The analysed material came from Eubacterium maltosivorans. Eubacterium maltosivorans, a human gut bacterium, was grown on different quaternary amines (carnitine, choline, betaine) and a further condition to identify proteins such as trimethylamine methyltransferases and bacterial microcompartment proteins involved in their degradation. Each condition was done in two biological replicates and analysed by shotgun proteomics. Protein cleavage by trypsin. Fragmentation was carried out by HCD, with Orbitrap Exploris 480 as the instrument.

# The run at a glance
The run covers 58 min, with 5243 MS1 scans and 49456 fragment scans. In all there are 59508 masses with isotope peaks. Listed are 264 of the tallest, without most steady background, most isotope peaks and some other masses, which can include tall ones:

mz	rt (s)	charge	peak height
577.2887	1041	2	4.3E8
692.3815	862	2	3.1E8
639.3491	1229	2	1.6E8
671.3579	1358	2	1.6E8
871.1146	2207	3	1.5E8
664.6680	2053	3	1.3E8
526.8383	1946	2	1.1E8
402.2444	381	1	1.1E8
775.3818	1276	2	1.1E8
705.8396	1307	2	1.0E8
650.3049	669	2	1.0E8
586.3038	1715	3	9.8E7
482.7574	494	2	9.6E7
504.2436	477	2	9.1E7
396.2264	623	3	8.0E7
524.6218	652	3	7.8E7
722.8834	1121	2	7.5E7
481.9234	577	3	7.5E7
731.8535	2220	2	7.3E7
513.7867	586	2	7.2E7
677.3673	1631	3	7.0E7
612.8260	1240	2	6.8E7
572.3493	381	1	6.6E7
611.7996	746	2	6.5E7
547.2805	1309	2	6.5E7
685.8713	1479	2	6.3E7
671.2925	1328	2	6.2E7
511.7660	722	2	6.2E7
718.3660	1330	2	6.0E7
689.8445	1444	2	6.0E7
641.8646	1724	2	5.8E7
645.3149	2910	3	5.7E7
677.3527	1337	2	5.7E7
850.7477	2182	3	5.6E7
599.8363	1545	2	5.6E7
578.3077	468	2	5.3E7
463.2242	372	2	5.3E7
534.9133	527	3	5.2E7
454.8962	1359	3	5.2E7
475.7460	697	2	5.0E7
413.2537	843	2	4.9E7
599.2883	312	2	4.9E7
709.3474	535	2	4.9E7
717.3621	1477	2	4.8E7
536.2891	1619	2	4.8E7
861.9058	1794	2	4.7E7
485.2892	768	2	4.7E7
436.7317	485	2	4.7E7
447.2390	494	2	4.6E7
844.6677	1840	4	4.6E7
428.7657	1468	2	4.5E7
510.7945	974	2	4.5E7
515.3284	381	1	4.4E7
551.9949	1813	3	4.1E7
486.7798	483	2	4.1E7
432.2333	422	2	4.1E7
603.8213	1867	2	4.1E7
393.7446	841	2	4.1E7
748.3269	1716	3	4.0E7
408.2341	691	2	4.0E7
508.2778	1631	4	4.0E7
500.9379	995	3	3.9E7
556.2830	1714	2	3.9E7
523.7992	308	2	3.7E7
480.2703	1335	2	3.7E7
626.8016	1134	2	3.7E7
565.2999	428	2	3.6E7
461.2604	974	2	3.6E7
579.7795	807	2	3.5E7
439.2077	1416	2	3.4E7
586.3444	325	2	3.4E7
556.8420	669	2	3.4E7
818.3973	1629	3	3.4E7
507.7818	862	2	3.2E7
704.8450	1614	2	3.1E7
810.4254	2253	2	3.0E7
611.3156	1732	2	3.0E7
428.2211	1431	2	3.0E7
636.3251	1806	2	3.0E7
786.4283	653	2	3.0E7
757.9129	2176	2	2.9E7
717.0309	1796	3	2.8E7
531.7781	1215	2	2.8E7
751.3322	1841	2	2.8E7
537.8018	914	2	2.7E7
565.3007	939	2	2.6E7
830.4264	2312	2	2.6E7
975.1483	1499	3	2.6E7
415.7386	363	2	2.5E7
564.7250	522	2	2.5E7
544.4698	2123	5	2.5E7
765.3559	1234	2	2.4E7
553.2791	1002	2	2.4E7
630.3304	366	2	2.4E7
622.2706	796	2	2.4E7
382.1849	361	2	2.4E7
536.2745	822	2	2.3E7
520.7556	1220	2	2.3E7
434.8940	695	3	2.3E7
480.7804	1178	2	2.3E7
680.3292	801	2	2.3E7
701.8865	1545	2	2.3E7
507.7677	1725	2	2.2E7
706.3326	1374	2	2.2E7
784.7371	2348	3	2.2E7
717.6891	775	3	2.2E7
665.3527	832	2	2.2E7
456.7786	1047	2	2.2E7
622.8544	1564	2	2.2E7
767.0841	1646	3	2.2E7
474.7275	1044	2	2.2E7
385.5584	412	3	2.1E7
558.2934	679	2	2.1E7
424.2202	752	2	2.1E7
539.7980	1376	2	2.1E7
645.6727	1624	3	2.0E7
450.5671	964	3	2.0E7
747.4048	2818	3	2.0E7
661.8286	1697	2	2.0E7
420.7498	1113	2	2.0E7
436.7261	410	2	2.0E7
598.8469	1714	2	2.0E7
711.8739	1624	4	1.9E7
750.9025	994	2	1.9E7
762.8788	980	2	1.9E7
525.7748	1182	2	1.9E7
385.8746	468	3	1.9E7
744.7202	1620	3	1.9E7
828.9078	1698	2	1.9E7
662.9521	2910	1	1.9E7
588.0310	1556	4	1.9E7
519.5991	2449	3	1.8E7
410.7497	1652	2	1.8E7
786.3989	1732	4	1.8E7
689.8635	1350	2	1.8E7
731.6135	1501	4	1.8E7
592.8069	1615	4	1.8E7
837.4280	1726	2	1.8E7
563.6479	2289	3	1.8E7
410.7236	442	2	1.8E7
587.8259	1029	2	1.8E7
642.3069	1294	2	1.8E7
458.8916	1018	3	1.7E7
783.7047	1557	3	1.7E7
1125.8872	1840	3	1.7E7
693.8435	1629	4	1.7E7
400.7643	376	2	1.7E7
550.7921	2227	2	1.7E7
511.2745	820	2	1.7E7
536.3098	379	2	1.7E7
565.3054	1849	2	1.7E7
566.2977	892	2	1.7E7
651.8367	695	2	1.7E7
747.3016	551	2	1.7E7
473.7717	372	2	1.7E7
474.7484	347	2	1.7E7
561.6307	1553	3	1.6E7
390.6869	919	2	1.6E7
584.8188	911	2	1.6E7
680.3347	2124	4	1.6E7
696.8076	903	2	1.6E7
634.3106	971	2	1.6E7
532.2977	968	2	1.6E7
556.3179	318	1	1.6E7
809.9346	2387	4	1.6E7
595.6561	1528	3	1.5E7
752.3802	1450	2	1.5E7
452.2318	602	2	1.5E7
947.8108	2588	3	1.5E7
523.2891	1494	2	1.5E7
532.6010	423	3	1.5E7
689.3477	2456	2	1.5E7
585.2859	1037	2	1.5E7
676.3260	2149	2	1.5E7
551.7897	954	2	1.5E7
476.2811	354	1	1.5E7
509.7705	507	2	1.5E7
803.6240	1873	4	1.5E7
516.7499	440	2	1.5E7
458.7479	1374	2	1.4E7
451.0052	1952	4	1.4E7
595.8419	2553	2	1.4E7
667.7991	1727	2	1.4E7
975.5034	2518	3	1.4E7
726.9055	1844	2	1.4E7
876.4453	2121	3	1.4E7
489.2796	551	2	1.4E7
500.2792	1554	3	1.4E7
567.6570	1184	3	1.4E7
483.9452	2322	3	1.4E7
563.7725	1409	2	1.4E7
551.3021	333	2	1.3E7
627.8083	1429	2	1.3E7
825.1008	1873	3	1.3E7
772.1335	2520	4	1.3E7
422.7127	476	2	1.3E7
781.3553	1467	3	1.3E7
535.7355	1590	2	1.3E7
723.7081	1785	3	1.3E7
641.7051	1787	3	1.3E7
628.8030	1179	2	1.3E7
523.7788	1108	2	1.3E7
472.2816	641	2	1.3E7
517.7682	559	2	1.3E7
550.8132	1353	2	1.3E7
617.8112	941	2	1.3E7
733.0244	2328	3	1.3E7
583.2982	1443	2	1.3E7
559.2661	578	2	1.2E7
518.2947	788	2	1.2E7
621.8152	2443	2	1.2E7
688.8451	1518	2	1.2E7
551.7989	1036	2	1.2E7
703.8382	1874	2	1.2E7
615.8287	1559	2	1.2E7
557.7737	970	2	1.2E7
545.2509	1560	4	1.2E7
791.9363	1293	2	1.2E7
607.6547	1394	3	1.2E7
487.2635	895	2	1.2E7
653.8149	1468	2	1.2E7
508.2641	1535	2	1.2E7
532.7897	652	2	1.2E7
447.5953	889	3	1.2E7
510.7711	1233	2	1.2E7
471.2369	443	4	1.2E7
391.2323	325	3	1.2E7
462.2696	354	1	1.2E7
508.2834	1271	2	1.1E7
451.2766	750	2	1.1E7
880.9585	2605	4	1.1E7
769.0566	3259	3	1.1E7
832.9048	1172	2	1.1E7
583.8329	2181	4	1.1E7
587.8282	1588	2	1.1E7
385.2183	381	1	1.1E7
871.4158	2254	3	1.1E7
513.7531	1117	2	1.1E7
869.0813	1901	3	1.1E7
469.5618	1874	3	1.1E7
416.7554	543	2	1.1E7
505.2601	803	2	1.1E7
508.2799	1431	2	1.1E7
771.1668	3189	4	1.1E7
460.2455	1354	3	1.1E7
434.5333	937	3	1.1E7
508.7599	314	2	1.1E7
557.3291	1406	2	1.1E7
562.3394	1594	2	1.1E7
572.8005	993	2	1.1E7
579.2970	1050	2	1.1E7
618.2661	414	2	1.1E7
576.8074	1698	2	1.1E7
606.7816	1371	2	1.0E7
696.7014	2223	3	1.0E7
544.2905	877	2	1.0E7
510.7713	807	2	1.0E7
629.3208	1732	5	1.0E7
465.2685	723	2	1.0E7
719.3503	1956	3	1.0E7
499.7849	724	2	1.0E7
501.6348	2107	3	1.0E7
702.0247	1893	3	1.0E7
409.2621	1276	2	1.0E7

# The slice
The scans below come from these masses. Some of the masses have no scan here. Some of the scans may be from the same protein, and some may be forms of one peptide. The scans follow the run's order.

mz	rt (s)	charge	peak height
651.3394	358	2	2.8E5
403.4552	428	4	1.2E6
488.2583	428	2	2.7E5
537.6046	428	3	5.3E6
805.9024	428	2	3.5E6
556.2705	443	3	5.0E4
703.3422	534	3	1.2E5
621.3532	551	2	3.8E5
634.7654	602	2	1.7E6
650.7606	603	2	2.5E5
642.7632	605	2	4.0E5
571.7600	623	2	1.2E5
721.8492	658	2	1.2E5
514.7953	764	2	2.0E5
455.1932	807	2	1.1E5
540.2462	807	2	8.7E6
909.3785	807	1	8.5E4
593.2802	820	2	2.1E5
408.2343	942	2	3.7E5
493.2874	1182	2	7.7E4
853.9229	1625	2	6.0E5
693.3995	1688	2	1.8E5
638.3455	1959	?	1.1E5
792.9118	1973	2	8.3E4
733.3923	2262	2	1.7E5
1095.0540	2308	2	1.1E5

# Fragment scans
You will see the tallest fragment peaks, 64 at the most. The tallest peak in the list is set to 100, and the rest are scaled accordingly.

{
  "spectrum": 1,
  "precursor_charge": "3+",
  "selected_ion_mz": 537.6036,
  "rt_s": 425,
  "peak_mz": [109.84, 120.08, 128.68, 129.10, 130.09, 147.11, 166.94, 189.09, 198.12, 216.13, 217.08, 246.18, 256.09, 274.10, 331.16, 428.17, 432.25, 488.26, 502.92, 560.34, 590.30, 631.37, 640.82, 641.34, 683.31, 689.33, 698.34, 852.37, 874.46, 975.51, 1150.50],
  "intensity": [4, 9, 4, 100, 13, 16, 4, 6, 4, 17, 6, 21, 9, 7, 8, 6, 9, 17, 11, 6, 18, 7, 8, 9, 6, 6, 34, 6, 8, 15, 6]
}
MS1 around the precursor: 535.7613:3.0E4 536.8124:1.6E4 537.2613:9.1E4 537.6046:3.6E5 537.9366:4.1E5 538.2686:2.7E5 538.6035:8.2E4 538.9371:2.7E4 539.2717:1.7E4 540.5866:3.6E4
Ranked matches: {"SKDTGFTDQAKGEVK": "high"}
Fragment annotation:
mz,ion
129.10,y1-H2O
698.34,y13(2+)
246.18,y2
590.30,y11(2+)
216.13,b2
488.26,y9(2+)
147.11,y1
975.51,y9
130.09,y1-NH3
432.25,y4
120.08,immonium F
256.09,internal DTG-H2O
331.16,b3
640.82,y12(2+)
874.46,y8
631.37,y6
274.10,internal DTG
560.34,y5
683.31,b13(2+)
689.33,y13-H2O(2+)
189.09,internal DT-CO
852.37,b8
217.08,internal DT
198.12,b2-H2O

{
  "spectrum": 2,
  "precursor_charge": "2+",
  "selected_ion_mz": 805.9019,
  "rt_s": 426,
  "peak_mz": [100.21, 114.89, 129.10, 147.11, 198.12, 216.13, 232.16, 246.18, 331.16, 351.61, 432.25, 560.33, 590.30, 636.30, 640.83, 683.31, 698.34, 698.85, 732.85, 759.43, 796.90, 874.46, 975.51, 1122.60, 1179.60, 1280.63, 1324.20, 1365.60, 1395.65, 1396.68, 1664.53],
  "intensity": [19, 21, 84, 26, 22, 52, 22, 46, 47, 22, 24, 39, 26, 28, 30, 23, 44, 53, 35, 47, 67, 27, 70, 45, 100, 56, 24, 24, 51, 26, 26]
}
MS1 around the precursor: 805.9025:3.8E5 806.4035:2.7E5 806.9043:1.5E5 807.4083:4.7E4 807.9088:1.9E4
Same neutral mass as scan 1, at another charge and at about the same time. Recurring here: scan 1's y2, y4, y5, y8, y9, y11(2+), y12(2+) and y13(2+).
Ranked matches: {"SKDTGFTDQAKGEVK": "high"}
Fragment annotation:
mz,ion
1179.60,y11
129.10,y1-H2O
975.51,y9
796.90,prec-H2O(2+)
1280.63,y12
698.85,y13(2+) isotope
216.13,b2
1395.65,y13
759.43,y7
331.16,b3
246.18,y2
1122.60,y10
698.34,y13(2+)
560.33,y5
732.85,b14(2+)
640.83,y12(2+)
636.30,b6
874.46,y8
590.30,y11(2+)
147.11,y1
1365.60,b13
432.25,y4
683.31,b13(2+)
198.12,b2-H2O

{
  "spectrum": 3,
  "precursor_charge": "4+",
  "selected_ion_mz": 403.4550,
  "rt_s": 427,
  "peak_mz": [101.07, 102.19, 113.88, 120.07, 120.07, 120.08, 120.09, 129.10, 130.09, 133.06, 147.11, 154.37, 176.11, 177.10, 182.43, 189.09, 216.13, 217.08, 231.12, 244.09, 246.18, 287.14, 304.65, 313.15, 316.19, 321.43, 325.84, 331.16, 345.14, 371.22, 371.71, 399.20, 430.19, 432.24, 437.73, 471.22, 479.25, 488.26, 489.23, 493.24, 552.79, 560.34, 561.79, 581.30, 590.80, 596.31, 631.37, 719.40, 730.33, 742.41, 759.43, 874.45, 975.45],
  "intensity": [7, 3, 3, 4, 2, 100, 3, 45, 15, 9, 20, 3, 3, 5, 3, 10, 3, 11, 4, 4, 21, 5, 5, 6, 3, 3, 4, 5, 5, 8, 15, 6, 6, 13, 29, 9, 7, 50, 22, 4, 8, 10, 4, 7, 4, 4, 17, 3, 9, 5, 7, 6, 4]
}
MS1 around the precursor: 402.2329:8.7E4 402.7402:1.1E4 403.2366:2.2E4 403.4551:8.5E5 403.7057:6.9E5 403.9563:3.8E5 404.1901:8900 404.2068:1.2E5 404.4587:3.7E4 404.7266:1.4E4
The same neutral mass as scan 2, at another charge and at about the same time. Recurring here: that scan's b2, b3, y1, y2, y4, y5, y7 and y8.
Ranked matches: {"SKDTGFTDQAKGEVK": "high"}
Fragment annotation:
mz,ion
120.08,immonium F
488.26,y9(2+)
129.10,y1-H2O
437.73,y8(2+)
489.23,b5
246.18,y2
147.11,y1
631.37,y6
371.71,y7-NH3(2+)
130.09,y1-NH3
432.24,y4
217.08,internal DT
189.09,internal DT-CO
560.34,y5
471.22,b5-H2O
371.22,y7-H2O(2+)
552.79,y10-H2O(2+)
581.30,y11-H2O(2+)
759.43,y7
101.07,immonium Q
479.25,y9-H2O(2+)
874.45,y8
313.15,b3-H2O
399.20,prec-NH3(4+)
742.41,y7-NH3
345.14,internal TDQ
331.16,b3
244.09,internal DQ
325.84,y9(3+)
561.79,y10(2+)
216.13,b2
316.19,y6(2+)

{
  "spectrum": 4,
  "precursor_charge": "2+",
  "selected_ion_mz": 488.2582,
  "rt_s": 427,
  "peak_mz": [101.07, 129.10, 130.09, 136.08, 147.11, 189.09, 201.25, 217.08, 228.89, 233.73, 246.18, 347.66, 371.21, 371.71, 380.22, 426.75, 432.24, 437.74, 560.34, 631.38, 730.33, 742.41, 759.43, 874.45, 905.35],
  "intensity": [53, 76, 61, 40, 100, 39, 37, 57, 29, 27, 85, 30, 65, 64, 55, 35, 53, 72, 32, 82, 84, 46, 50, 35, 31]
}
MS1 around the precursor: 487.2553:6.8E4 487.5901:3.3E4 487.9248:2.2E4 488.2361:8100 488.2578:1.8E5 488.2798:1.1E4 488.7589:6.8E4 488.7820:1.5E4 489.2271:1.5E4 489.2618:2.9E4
Compared with scan 1, this peptide measures about 635.29 Da lighter. The two peak together, so the shorter may have broken off the longer in the ion source. Shared peaks include that scan's y1, y2, y4, y5, y6 and y8. Moved by the same mass: scan 1's b8 to 217.08 (b2 here).
Ranked matches: {"TDQAKGEVK": "high"}
Fragment annotation:
mz,ion
147.11,y1
246.18,y2
730.33,b7
631.38,y6
129.10,y1-H2O
437.74,y8(2+)
371.21,y7-H2O(2+)
371.71,y7-NH3(2+)
130.09,y1-NH3
217.08,b2
380.22,y7(2+)
101.07,immonium Q
432.24,y4
759.43,y7
742.41,y7-NH3
189.09,a2
874.45,y8
560.34,y5

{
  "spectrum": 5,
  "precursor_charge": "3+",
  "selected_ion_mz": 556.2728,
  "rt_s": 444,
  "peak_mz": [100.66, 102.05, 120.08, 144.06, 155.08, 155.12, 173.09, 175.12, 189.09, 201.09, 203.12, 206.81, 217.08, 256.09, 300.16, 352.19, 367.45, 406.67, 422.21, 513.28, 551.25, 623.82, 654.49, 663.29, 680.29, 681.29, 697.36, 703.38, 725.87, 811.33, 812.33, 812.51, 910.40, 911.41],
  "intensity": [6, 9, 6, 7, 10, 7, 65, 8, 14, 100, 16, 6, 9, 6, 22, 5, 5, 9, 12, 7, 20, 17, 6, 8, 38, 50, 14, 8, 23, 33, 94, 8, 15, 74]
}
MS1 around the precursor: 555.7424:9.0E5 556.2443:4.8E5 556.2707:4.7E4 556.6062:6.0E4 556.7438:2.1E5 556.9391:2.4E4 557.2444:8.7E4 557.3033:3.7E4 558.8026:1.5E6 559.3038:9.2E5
Ranked matches: {"DTGFTDQAKGEVKDR": "fairly high"}
Fragment annotation:
mz,ion
725.87,y13(2+)
623.82,y11(2+)
189.09,a2
697.36,y12(2+)
102.05,immonium E
217.08,b2
703.38,y6
175.12,y1
120.08,immonium F
256.09,b3-H2O
352.19,y6(2+)

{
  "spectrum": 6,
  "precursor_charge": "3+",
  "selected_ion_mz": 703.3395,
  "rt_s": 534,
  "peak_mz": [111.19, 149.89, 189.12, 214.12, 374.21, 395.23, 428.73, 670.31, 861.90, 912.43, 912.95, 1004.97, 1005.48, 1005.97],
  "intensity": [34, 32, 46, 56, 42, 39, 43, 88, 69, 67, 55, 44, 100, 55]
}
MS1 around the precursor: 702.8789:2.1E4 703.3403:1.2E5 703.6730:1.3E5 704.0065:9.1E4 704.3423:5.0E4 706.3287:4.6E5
Ranked matches: {"VGGATGDKGLQAEGM[+15.9949]MDKAAGK": "very low", "VGGATGDKGLQAEGMM[+15.9949]DKAAGK": "very low"}
Fragment annotation for the leading candidate:
mz,ion
670.31,y21(3+)
861.90,y17(2+)
912.43,y18(2+)
214.12,b3
1004.97,y21(2+)
428.73,b10(2+)

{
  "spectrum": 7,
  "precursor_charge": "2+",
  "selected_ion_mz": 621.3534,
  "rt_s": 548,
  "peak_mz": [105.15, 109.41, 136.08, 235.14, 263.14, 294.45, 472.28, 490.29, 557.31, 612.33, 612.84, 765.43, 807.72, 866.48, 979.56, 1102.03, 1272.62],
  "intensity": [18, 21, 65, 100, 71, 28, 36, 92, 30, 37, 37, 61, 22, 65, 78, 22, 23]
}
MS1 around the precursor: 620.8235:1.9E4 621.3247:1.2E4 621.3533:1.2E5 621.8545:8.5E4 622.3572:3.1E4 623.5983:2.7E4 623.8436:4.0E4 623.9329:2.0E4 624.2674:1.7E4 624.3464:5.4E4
Ranked matches: {"YVLTHRPLDK": "fairly high"}
Fragment annotation:
mz,ion
235.14,a2
490.29,y8(2+)
979.56,y8
263.14,b2
866.48,y7
136.08,immonium Y
765.43,y6
612.84,prec-NH3(2+)
472.28,y4

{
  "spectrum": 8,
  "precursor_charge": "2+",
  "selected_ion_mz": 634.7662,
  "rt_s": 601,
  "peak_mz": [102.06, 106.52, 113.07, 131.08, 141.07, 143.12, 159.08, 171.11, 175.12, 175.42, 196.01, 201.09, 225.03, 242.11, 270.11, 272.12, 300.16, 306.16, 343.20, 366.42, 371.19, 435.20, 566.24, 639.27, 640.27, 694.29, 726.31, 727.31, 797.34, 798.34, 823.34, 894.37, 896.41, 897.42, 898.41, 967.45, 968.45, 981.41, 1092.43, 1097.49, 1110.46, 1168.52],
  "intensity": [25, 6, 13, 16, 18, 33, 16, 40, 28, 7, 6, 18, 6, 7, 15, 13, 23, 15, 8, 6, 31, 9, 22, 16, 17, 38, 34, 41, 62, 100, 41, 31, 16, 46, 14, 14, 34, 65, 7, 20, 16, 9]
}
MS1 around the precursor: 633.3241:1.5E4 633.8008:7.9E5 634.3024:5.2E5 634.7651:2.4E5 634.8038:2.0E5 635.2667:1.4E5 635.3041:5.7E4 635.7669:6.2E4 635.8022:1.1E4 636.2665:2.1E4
Ranked matches: {"GTESAEQMEMR": "high"}
Fragment annotation:
mz,ion
981.41,y8
823.34,y6
694.29,y5
894.37,y7
175.12,y1
102.06,immonium E
566.24,y4
141.07,b2-H2O
159.08,b2
131.08,a2
1110.46,y9
306.16,y2
270.11,b3-H2O
435.20,y3
1092.43,y9-H2O
Likely also present: VAEAVASGEYDR/2 at m/z 633.80, with b2 171.11, b3 300.16, b4 371.19, y5 639.27, y6 726.31, y7 797.34, y8 896.41

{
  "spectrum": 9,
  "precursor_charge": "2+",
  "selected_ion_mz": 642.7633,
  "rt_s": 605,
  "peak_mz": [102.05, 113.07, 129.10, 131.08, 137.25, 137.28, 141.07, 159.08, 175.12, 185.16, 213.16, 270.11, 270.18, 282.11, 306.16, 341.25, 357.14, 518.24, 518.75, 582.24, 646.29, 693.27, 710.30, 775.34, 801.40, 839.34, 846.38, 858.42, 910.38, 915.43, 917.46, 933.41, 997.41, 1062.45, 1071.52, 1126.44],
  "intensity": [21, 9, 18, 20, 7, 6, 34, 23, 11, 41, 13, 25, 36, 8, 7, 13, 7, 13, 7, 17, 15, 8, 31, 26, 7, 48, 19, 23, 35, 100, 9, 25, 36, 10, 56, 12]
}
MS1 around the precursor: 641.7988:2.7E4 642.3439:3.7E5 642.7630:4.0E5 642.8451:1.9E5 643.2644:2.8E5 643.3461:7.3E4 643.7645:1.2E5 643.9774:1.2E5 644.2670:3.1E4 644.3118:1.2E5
Relative to scan 8, this peptide measures about 15.99 Da heavier. Shared peaks include scan 8's b2, y1 and y2. Shifted by that mass: that scan's y4 to 582.24, y6 to 839.34, y7 to 910.38, y8 to 997.41, y9 to 1126.44.
Ranked matches: {"GTESAEQM[+15.9949]EMR": "fairly high", "GTESAEQMEM[+15.9949]R": "very low"}
Fragment annotation for the leading candidate:
mz,ion
839.34,y6
997.41,y8
910.38,y7
141.07,b2-H2O
775.34,y6-CH4SO
933.41,y8-CH4SO
270.11,b3-H2O
159.08,b2
102.05,immonium E
131.08,a2
846.38,y7-CH4SO
582.24,y4
646.29,y5-CH4SO
518.24,y4-CH4SO
1126.44,y9
175.12,y1
1062.45,y9-CH4SO
693.27,y5-NH3
306.16,y2
357.14,b4-H2O
Likely also present: VIGVGGGGNNAVNR/2 at m/z 642.34, with b2 213.16, b3 270.18, y8 801.40, y9 858.42, y10 915.43, y12 1071.52

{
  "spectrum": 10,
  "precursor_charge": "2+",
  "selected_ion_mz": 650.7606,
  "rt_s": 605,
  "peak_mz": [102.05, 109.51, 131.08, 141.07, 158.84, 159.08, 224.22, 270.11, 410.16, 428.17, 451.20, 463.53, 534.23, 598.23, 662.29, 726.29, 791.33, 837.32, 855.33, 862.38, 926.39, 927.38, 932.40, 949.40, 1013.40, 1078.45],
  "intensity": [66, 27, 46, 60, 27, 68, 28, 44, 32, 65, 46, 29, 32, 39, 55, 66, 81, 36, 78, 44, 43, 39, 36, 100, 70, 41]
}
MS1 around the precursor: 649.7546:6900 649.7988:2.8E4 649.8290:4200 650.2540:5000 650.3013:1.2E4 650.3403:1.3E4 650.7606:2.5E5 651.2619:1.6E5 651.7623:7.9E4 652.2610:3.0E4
Compared with scan 9, the neutral mass is about 15.99 Da heavier. The peaks in common include scan 9's b2. Moved by the same mass: that scan's y4 to 598.23, y6 to 855.33, y7 to 926.39, y8 to 1013.40.
Ranked matches: {"GTESAEQM[+15.9949]EM[+15.9949]R": "high"}
Fragment annotation:
mz,ion
855.33,y6
1013.40,y8
159.08,b2
102.05,immonium E
726.29,y5
428.17,y6(2+)
141.07,b2-H2O
662.29,y5-CH4SO
131.08,a2
451.20,y3
862.38,y7-CH4SO
270.11,b3-H2O
926.39,y7
1078.45,y9-CH4SO
598.23,y4
837.32,y6-H2O
534.23,y4-CH4SO

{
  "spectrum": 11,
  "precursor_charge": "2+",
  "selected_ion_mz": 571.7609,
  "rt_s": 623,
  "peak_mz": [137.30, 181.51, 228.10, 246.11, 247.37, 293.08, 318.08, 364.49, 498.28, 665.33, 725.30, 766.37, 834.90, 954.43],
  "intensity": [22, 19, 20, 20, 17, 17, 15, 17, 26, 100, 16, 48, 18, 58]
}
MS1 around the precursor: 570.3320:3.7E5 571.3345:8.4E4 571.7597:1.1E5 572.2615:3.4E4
Ranked matches: {"STGMTPTEYR": "fairly high"}
Fragment annotation:
mz,ion
665.33,y5
954.43,y8
766.37,y6
246.11,b3
228.10,b3-H2O

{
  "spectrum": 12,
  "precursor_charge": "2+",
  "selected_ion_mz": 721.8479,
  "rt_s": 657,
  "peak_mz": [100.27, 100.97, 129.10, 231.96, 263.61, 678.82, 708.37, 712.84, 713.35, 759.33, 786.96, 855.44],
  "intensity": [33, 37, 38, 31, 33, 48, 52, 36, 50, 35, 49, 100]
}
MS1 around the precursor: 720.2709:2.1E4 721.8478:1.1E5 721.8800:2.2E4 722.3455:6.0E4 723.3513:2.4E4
Ranked matches: {"SNEEKFFEREK": "low"}
Fragment annotation:
mz,ion
855.44,y6
708.37,y5
713.35,prec-NH3(2+)
129.10,y1-H2O
712.84,prec-H2O(2+)

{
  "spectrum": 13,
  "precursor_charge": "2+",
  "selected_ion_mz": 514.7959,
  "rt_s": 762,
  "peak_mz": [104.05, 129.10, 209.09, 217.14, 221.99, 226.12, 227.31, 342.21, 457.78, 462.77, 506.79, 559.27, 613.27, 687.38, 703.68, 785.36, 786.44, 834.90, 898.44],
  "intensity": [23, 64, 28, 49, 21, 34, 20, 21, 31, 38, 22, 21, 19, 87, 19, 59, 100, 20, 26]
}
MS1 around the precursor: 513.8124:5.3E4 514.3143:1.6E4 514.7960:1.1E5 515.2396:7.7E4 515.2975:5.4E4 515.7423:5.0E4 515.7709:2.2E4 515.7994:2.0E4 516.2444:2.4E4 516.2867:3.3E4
Ranked matches: {"NKVNDILGR": "fairly high"}
Fragment annotation:
mz,ion
786.44,y7
687.38,y6
226.12,b2-NH3
457.78,y8(2+)
342.21,b3

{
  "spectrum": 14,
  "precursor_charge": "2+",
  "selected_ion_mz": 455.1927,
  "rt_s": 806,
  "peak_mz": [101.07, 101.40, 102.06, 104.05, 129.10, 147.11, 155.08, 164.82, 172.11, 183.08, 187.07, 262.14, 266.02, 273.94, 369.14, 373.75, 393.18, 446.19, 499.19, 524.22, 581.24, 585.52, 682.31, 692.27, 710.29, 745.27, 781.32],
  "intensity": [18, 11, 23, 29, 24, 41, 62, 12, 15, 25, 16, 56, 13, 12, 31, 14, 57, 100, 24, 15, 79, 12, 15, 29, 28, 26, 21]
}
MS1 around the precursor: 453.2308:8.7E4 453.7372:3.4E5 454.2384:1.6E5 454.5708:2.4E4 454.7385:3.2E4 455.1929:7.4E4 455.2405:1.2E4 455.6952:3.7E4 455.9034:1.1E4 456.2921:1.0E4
Ranked matches: {"QAEGMMDK": "high"}
Fragment annotation:
mz,ion
446.19,prec-H2O(2+)
581.24,y5
393.18,y3
262.14,y2
147.11,y1
369.14,b4-NH3
692.27,y6-H2O
104.05,immonium M
710.29,y6
745.27,b7-H2O
183.08,b2-NH3
499.19,b5-H2O
129.10,y1-H2O
102.06,immonium E
781.32,y7
101.07,a1
187.07,internal EG
172.11,a2
524.22,y4

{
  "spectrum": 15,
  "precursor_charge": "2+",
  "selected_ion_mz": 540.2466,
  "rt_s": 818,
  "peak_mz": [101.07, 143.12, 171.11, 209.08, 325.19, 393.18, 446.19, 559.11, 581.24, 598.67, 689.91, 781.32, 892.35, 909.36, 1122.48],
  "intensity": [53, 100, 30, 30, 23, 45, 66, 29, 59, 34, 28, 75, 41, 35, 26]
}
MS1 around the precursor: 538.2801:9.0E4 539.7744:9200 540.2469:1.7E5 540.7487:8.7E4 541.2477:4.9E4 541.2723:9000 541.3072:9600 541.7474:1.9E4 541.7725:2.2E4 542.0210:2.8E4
Compared with scan 14, the neutral mass is about 170.11 Da heavier. The two peak together, so the shorter may have broken off the longer in the ion source. Shared peaks include scan 14's y3, y5 and y7.
Ranked matches: {"GLQAEGMMDK": "fairly high"}
Fragment annotation:
mz,ion
143.12,a2
781.32,y7
446.19,y8-H2O(2+)
581.24,y5
101.07,immonium Q
393.18,y3
892.35,y8-NH3
909.36,y8
171.11,b2

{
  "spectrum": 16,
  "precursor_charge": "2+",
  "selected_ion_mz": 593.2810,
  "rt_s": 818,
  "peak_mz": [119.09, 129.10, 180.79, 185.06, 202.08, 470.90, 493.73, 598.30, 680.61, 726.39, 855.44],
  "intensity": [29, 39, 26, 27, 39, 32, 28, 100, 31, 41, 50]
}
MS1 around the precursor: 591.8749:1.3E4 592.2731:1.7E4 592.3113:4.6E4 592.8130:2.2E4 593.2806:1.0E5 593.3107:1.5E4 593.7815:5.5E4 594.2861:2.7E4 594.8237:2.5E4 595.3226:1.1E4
Ranked matches: {"SNEEKFFER": "high"}
Fragment annotation:
mz,ion
598.30,y4
855.44,y6
726.39,y5
202.08,b2
185.06,b2-NH3

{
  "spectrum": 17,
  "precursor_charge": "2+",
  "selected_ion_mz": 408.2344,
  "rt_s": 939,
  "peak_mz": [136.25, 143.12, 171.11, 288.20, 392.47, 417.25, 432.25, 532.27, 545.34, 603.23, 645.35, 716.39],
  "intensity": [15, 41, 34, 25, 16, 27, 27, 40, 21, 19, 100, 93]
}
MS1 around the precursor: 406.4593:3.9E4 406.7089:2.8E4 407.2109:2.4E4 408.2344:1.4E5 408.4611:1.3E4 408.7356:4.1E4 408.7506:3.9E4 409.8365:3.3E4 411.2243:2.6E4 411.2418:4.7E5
Ranked matches: {"VALDEIR": "high"}
Fragment annotation:
mz,ion
645.35,y5
716.39,y6
143.12,a2
532.27,y4
171.11,b2
417.25,y3
288.20,y2

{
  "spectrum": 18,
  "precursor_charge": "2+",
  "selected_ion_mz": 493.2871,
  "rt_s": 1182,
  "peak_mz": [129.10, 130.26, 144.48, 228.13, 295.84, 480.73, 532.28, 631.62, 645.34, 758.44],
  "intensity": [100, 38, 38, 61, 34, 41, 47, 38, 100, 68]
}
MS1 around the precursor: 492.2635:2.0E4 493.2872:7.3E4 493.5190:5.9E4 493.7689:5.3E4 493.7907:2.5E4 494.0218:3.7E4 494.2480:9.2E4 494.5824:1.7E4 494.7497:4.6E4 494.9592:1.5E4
Ranked matches: {"LNIIVEER": "fairly high"}
Fragment annotation:
mz,ion
645.34,y5
758.44,y6
228.13,b2
532.28,y4

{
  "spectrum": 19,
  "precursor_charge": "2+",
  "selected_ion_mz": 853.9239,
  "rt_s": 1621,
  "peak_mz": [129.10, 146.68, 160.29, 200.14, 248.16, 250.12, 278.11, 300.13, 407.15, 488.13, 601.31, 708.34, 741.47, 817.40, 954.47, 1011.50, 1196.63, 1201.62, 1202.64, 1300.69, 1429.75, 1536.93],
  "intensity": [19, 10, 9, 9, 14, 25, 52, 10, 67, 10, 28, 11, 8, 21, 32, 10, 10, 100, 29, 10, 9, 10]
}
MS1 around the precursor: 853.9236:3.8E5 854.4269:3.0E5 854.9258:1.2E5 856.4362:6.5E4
Ranked matches: {"NYEVPGKDYFFVTK": "fairly high"}
Fragment annotation:
mz,ion
1201.62,y10
407.15,b3
278.11,b2
601.31,y10(2+)
250.12,a2
129.10,y1-H2O
248.16,y2
1300.69,y11
1429.75,y12

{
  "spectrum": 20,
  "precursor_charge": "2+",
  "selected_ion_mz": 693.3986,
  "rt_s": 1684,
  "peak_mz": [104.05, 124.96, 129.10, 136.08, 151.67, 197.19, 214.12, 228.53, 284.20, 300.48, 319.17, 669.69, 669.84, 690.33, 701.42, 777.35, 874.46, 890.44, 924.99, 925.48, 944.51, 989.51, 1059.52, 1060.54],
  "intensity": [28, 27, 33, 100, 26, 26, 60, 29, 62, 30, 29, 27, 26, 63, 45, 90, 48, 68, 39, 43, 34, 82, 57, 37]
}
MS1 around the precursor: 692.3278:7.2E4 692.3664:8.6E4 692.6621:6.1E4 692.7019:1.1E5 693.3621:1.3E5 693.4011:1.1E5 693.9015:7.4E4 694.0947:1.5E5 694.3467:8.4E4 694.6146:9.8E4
Ranked matches: {"GILIVISGPSC[+71.0371]AGK": "very low"}
Fragment annotation:
mz,ion
777.35,y8
989.51,y10
890.44,y9
690.33,y7
284.20,b3
129.10,y1-H2O

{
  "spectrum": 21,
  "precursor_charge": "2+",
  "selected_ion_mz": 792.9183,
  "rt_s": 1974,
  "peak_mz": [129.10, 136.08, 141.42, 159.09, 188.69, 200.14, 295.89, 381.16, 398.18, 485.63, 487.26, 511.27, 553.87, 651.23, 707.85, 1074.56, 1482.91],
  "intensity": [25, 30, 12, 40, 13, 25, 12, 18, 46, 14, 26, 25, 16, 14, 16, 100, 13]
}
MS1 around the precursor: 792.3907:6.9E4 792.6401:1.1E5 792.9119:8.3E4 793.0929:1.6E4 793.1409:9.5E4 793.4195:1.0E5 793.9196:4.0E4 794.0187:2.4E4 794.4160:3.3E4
Ranked matches: {"NPWIPVIYDSPQR": "fairly high"}
Fragment annotation:
mz,ion
1074.56,y9
398.18,b3
159.09,immonium W
136.08,immonium Y
487.26,y4
511.27,b4
381.16,b3-NH3

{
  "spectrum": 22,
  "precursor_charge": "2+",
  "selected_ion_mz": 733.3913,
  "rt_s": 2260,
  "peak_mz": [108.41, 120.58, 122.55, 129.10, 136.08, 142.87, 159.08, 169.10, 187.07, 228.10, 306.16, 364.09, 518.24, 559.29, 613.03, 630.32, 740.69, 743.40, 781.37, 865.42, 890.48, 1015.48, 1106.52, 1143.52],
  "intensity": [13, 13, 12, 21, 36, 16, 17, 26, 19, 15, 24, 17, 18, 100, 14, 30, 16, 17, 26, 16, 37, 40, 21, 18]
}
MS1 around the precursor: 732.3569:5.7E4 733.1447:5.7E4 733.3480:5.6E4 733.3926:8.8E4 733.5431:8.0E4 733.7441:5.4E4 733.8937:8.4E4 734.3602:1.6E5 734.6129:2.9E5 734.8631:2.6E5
Ranked matches: {"EGIYIFIAPPSMK": "fairly high"}
Fragment annotation:
mz,ion
559.29,y5
890.48,y8
136.08,immonium Y
630.32,y6
169.10,internal AP
129.10,y1-H2O
187.07,b2
159.08,a2
743.40,y7

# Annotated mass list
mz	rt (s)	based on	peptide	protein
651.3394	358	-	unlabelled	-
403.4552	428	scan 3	SKDTGFTDQAKGEVK	CsbD family protein (A0A4P9C4G3)
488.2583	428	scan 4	TDQAKGEVK	CsbD family protein (A0A4P9C4G3)
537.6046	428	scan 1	SKDTGFTDQAKGEVK	CsbD family protein (A0A4P9C4G3)
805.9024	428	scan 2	SKDTGFTDQAKGEVK	CsbD family protein (A0A4P9C4G3)
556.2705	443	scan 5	DTGFTDQAKGEVKDR	CsbD family protein (A0A4P9C4G3)
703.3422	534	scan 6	VGGATGDKGLQAEGM[+15.9949]MDKAAGK (only a guess)	CsbD family protein (A0A4P9C4G3), if the peptide is right
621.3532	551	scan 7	YVLTHRPLDK	Uma2 family endonuclease (A0A4P9CE39)
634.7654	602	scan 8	GTESAEQMEMR	gmk
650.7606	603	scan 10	GTESAEQM[+15.9949]EM[+15.9949]R	gmk
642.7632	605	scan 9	GTESAEQM[+15.9949]EMR (site uncertain)	gmk
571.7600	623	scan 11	STGMTPTEYR	Stage 0 sporulation protein A homolog (A0A4P9CAD1)
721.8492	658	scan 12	SNEEKFFEREK (uncertain)	gmk, if the peptide is right
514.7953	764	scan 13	NKVNDILGR	gmk
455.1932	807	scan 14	QAEGMMDK	CsbD family protein (A0A4P9C4G3)
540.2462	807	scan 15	GLQAEGMMDK	CsbD family protein (A0A4P9C4G3)
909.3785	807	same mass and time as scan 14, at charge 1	QAEGMMDK	CsbD family protein (A0A4P9C4G3)
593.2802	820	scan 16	SNEEKFFER	gmk
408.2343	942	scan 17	VALDEIR	Stage 0 sporulation protein A homolog (A0A4P9CAD1)
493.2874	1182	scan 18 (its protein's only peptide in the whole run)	LNIIVEER	YknX-like beta-barrel domain-containing protein (A0A4V1GLJ6) (rests on one peptide)
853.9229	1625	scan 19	NYEVPGKDYFFVTK	gmk
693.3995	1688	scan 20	GILIVISGPSC[+71.0371]AGK (only a guess)	gmk, if the peptide is right
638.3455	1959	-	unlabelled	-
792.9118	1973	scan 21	NPWIPVIYDSPQR	Uma2 family endonuclease (A0A4P9CE39)
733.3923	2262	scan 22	EGIYIFIAPPSMK	gmk
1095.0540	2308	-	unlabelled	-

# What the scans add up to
- Scans 1, 2, 3, 4, 5, 14 and 15: 5 peptides of CsbD family protein (CPZ25_002860, A0A4P9C4G3). These scans cover residues 2-18 and 27-36 of its 65 residues. Scan 6 may belong here too.
- Scans 7 and 21: 2 peptides of Uma2 family endonuclease (CPZ25_018250, A0A4P9CE39). These scans cover residues 66-75 and 158-170 of its 194 residues.
- Scans 8, 9, 10, 13, 16, 19 and 22: 5 peptides of Guanylate kinase (gmk, A0A4P9C6J6). These scans cover residues 2-10, 53-66, 124-136, 146-156 and 202-210 of its 210 residues. Scans 12 and 20 may belong here too.
- Scans 11 and 17: 2 peptides of Stage 0 sporulation protein A homolog (CPZ25_010735, A0A4P9CAD1). These scans cover residues 39-45 and 331-340 of its 358 residues.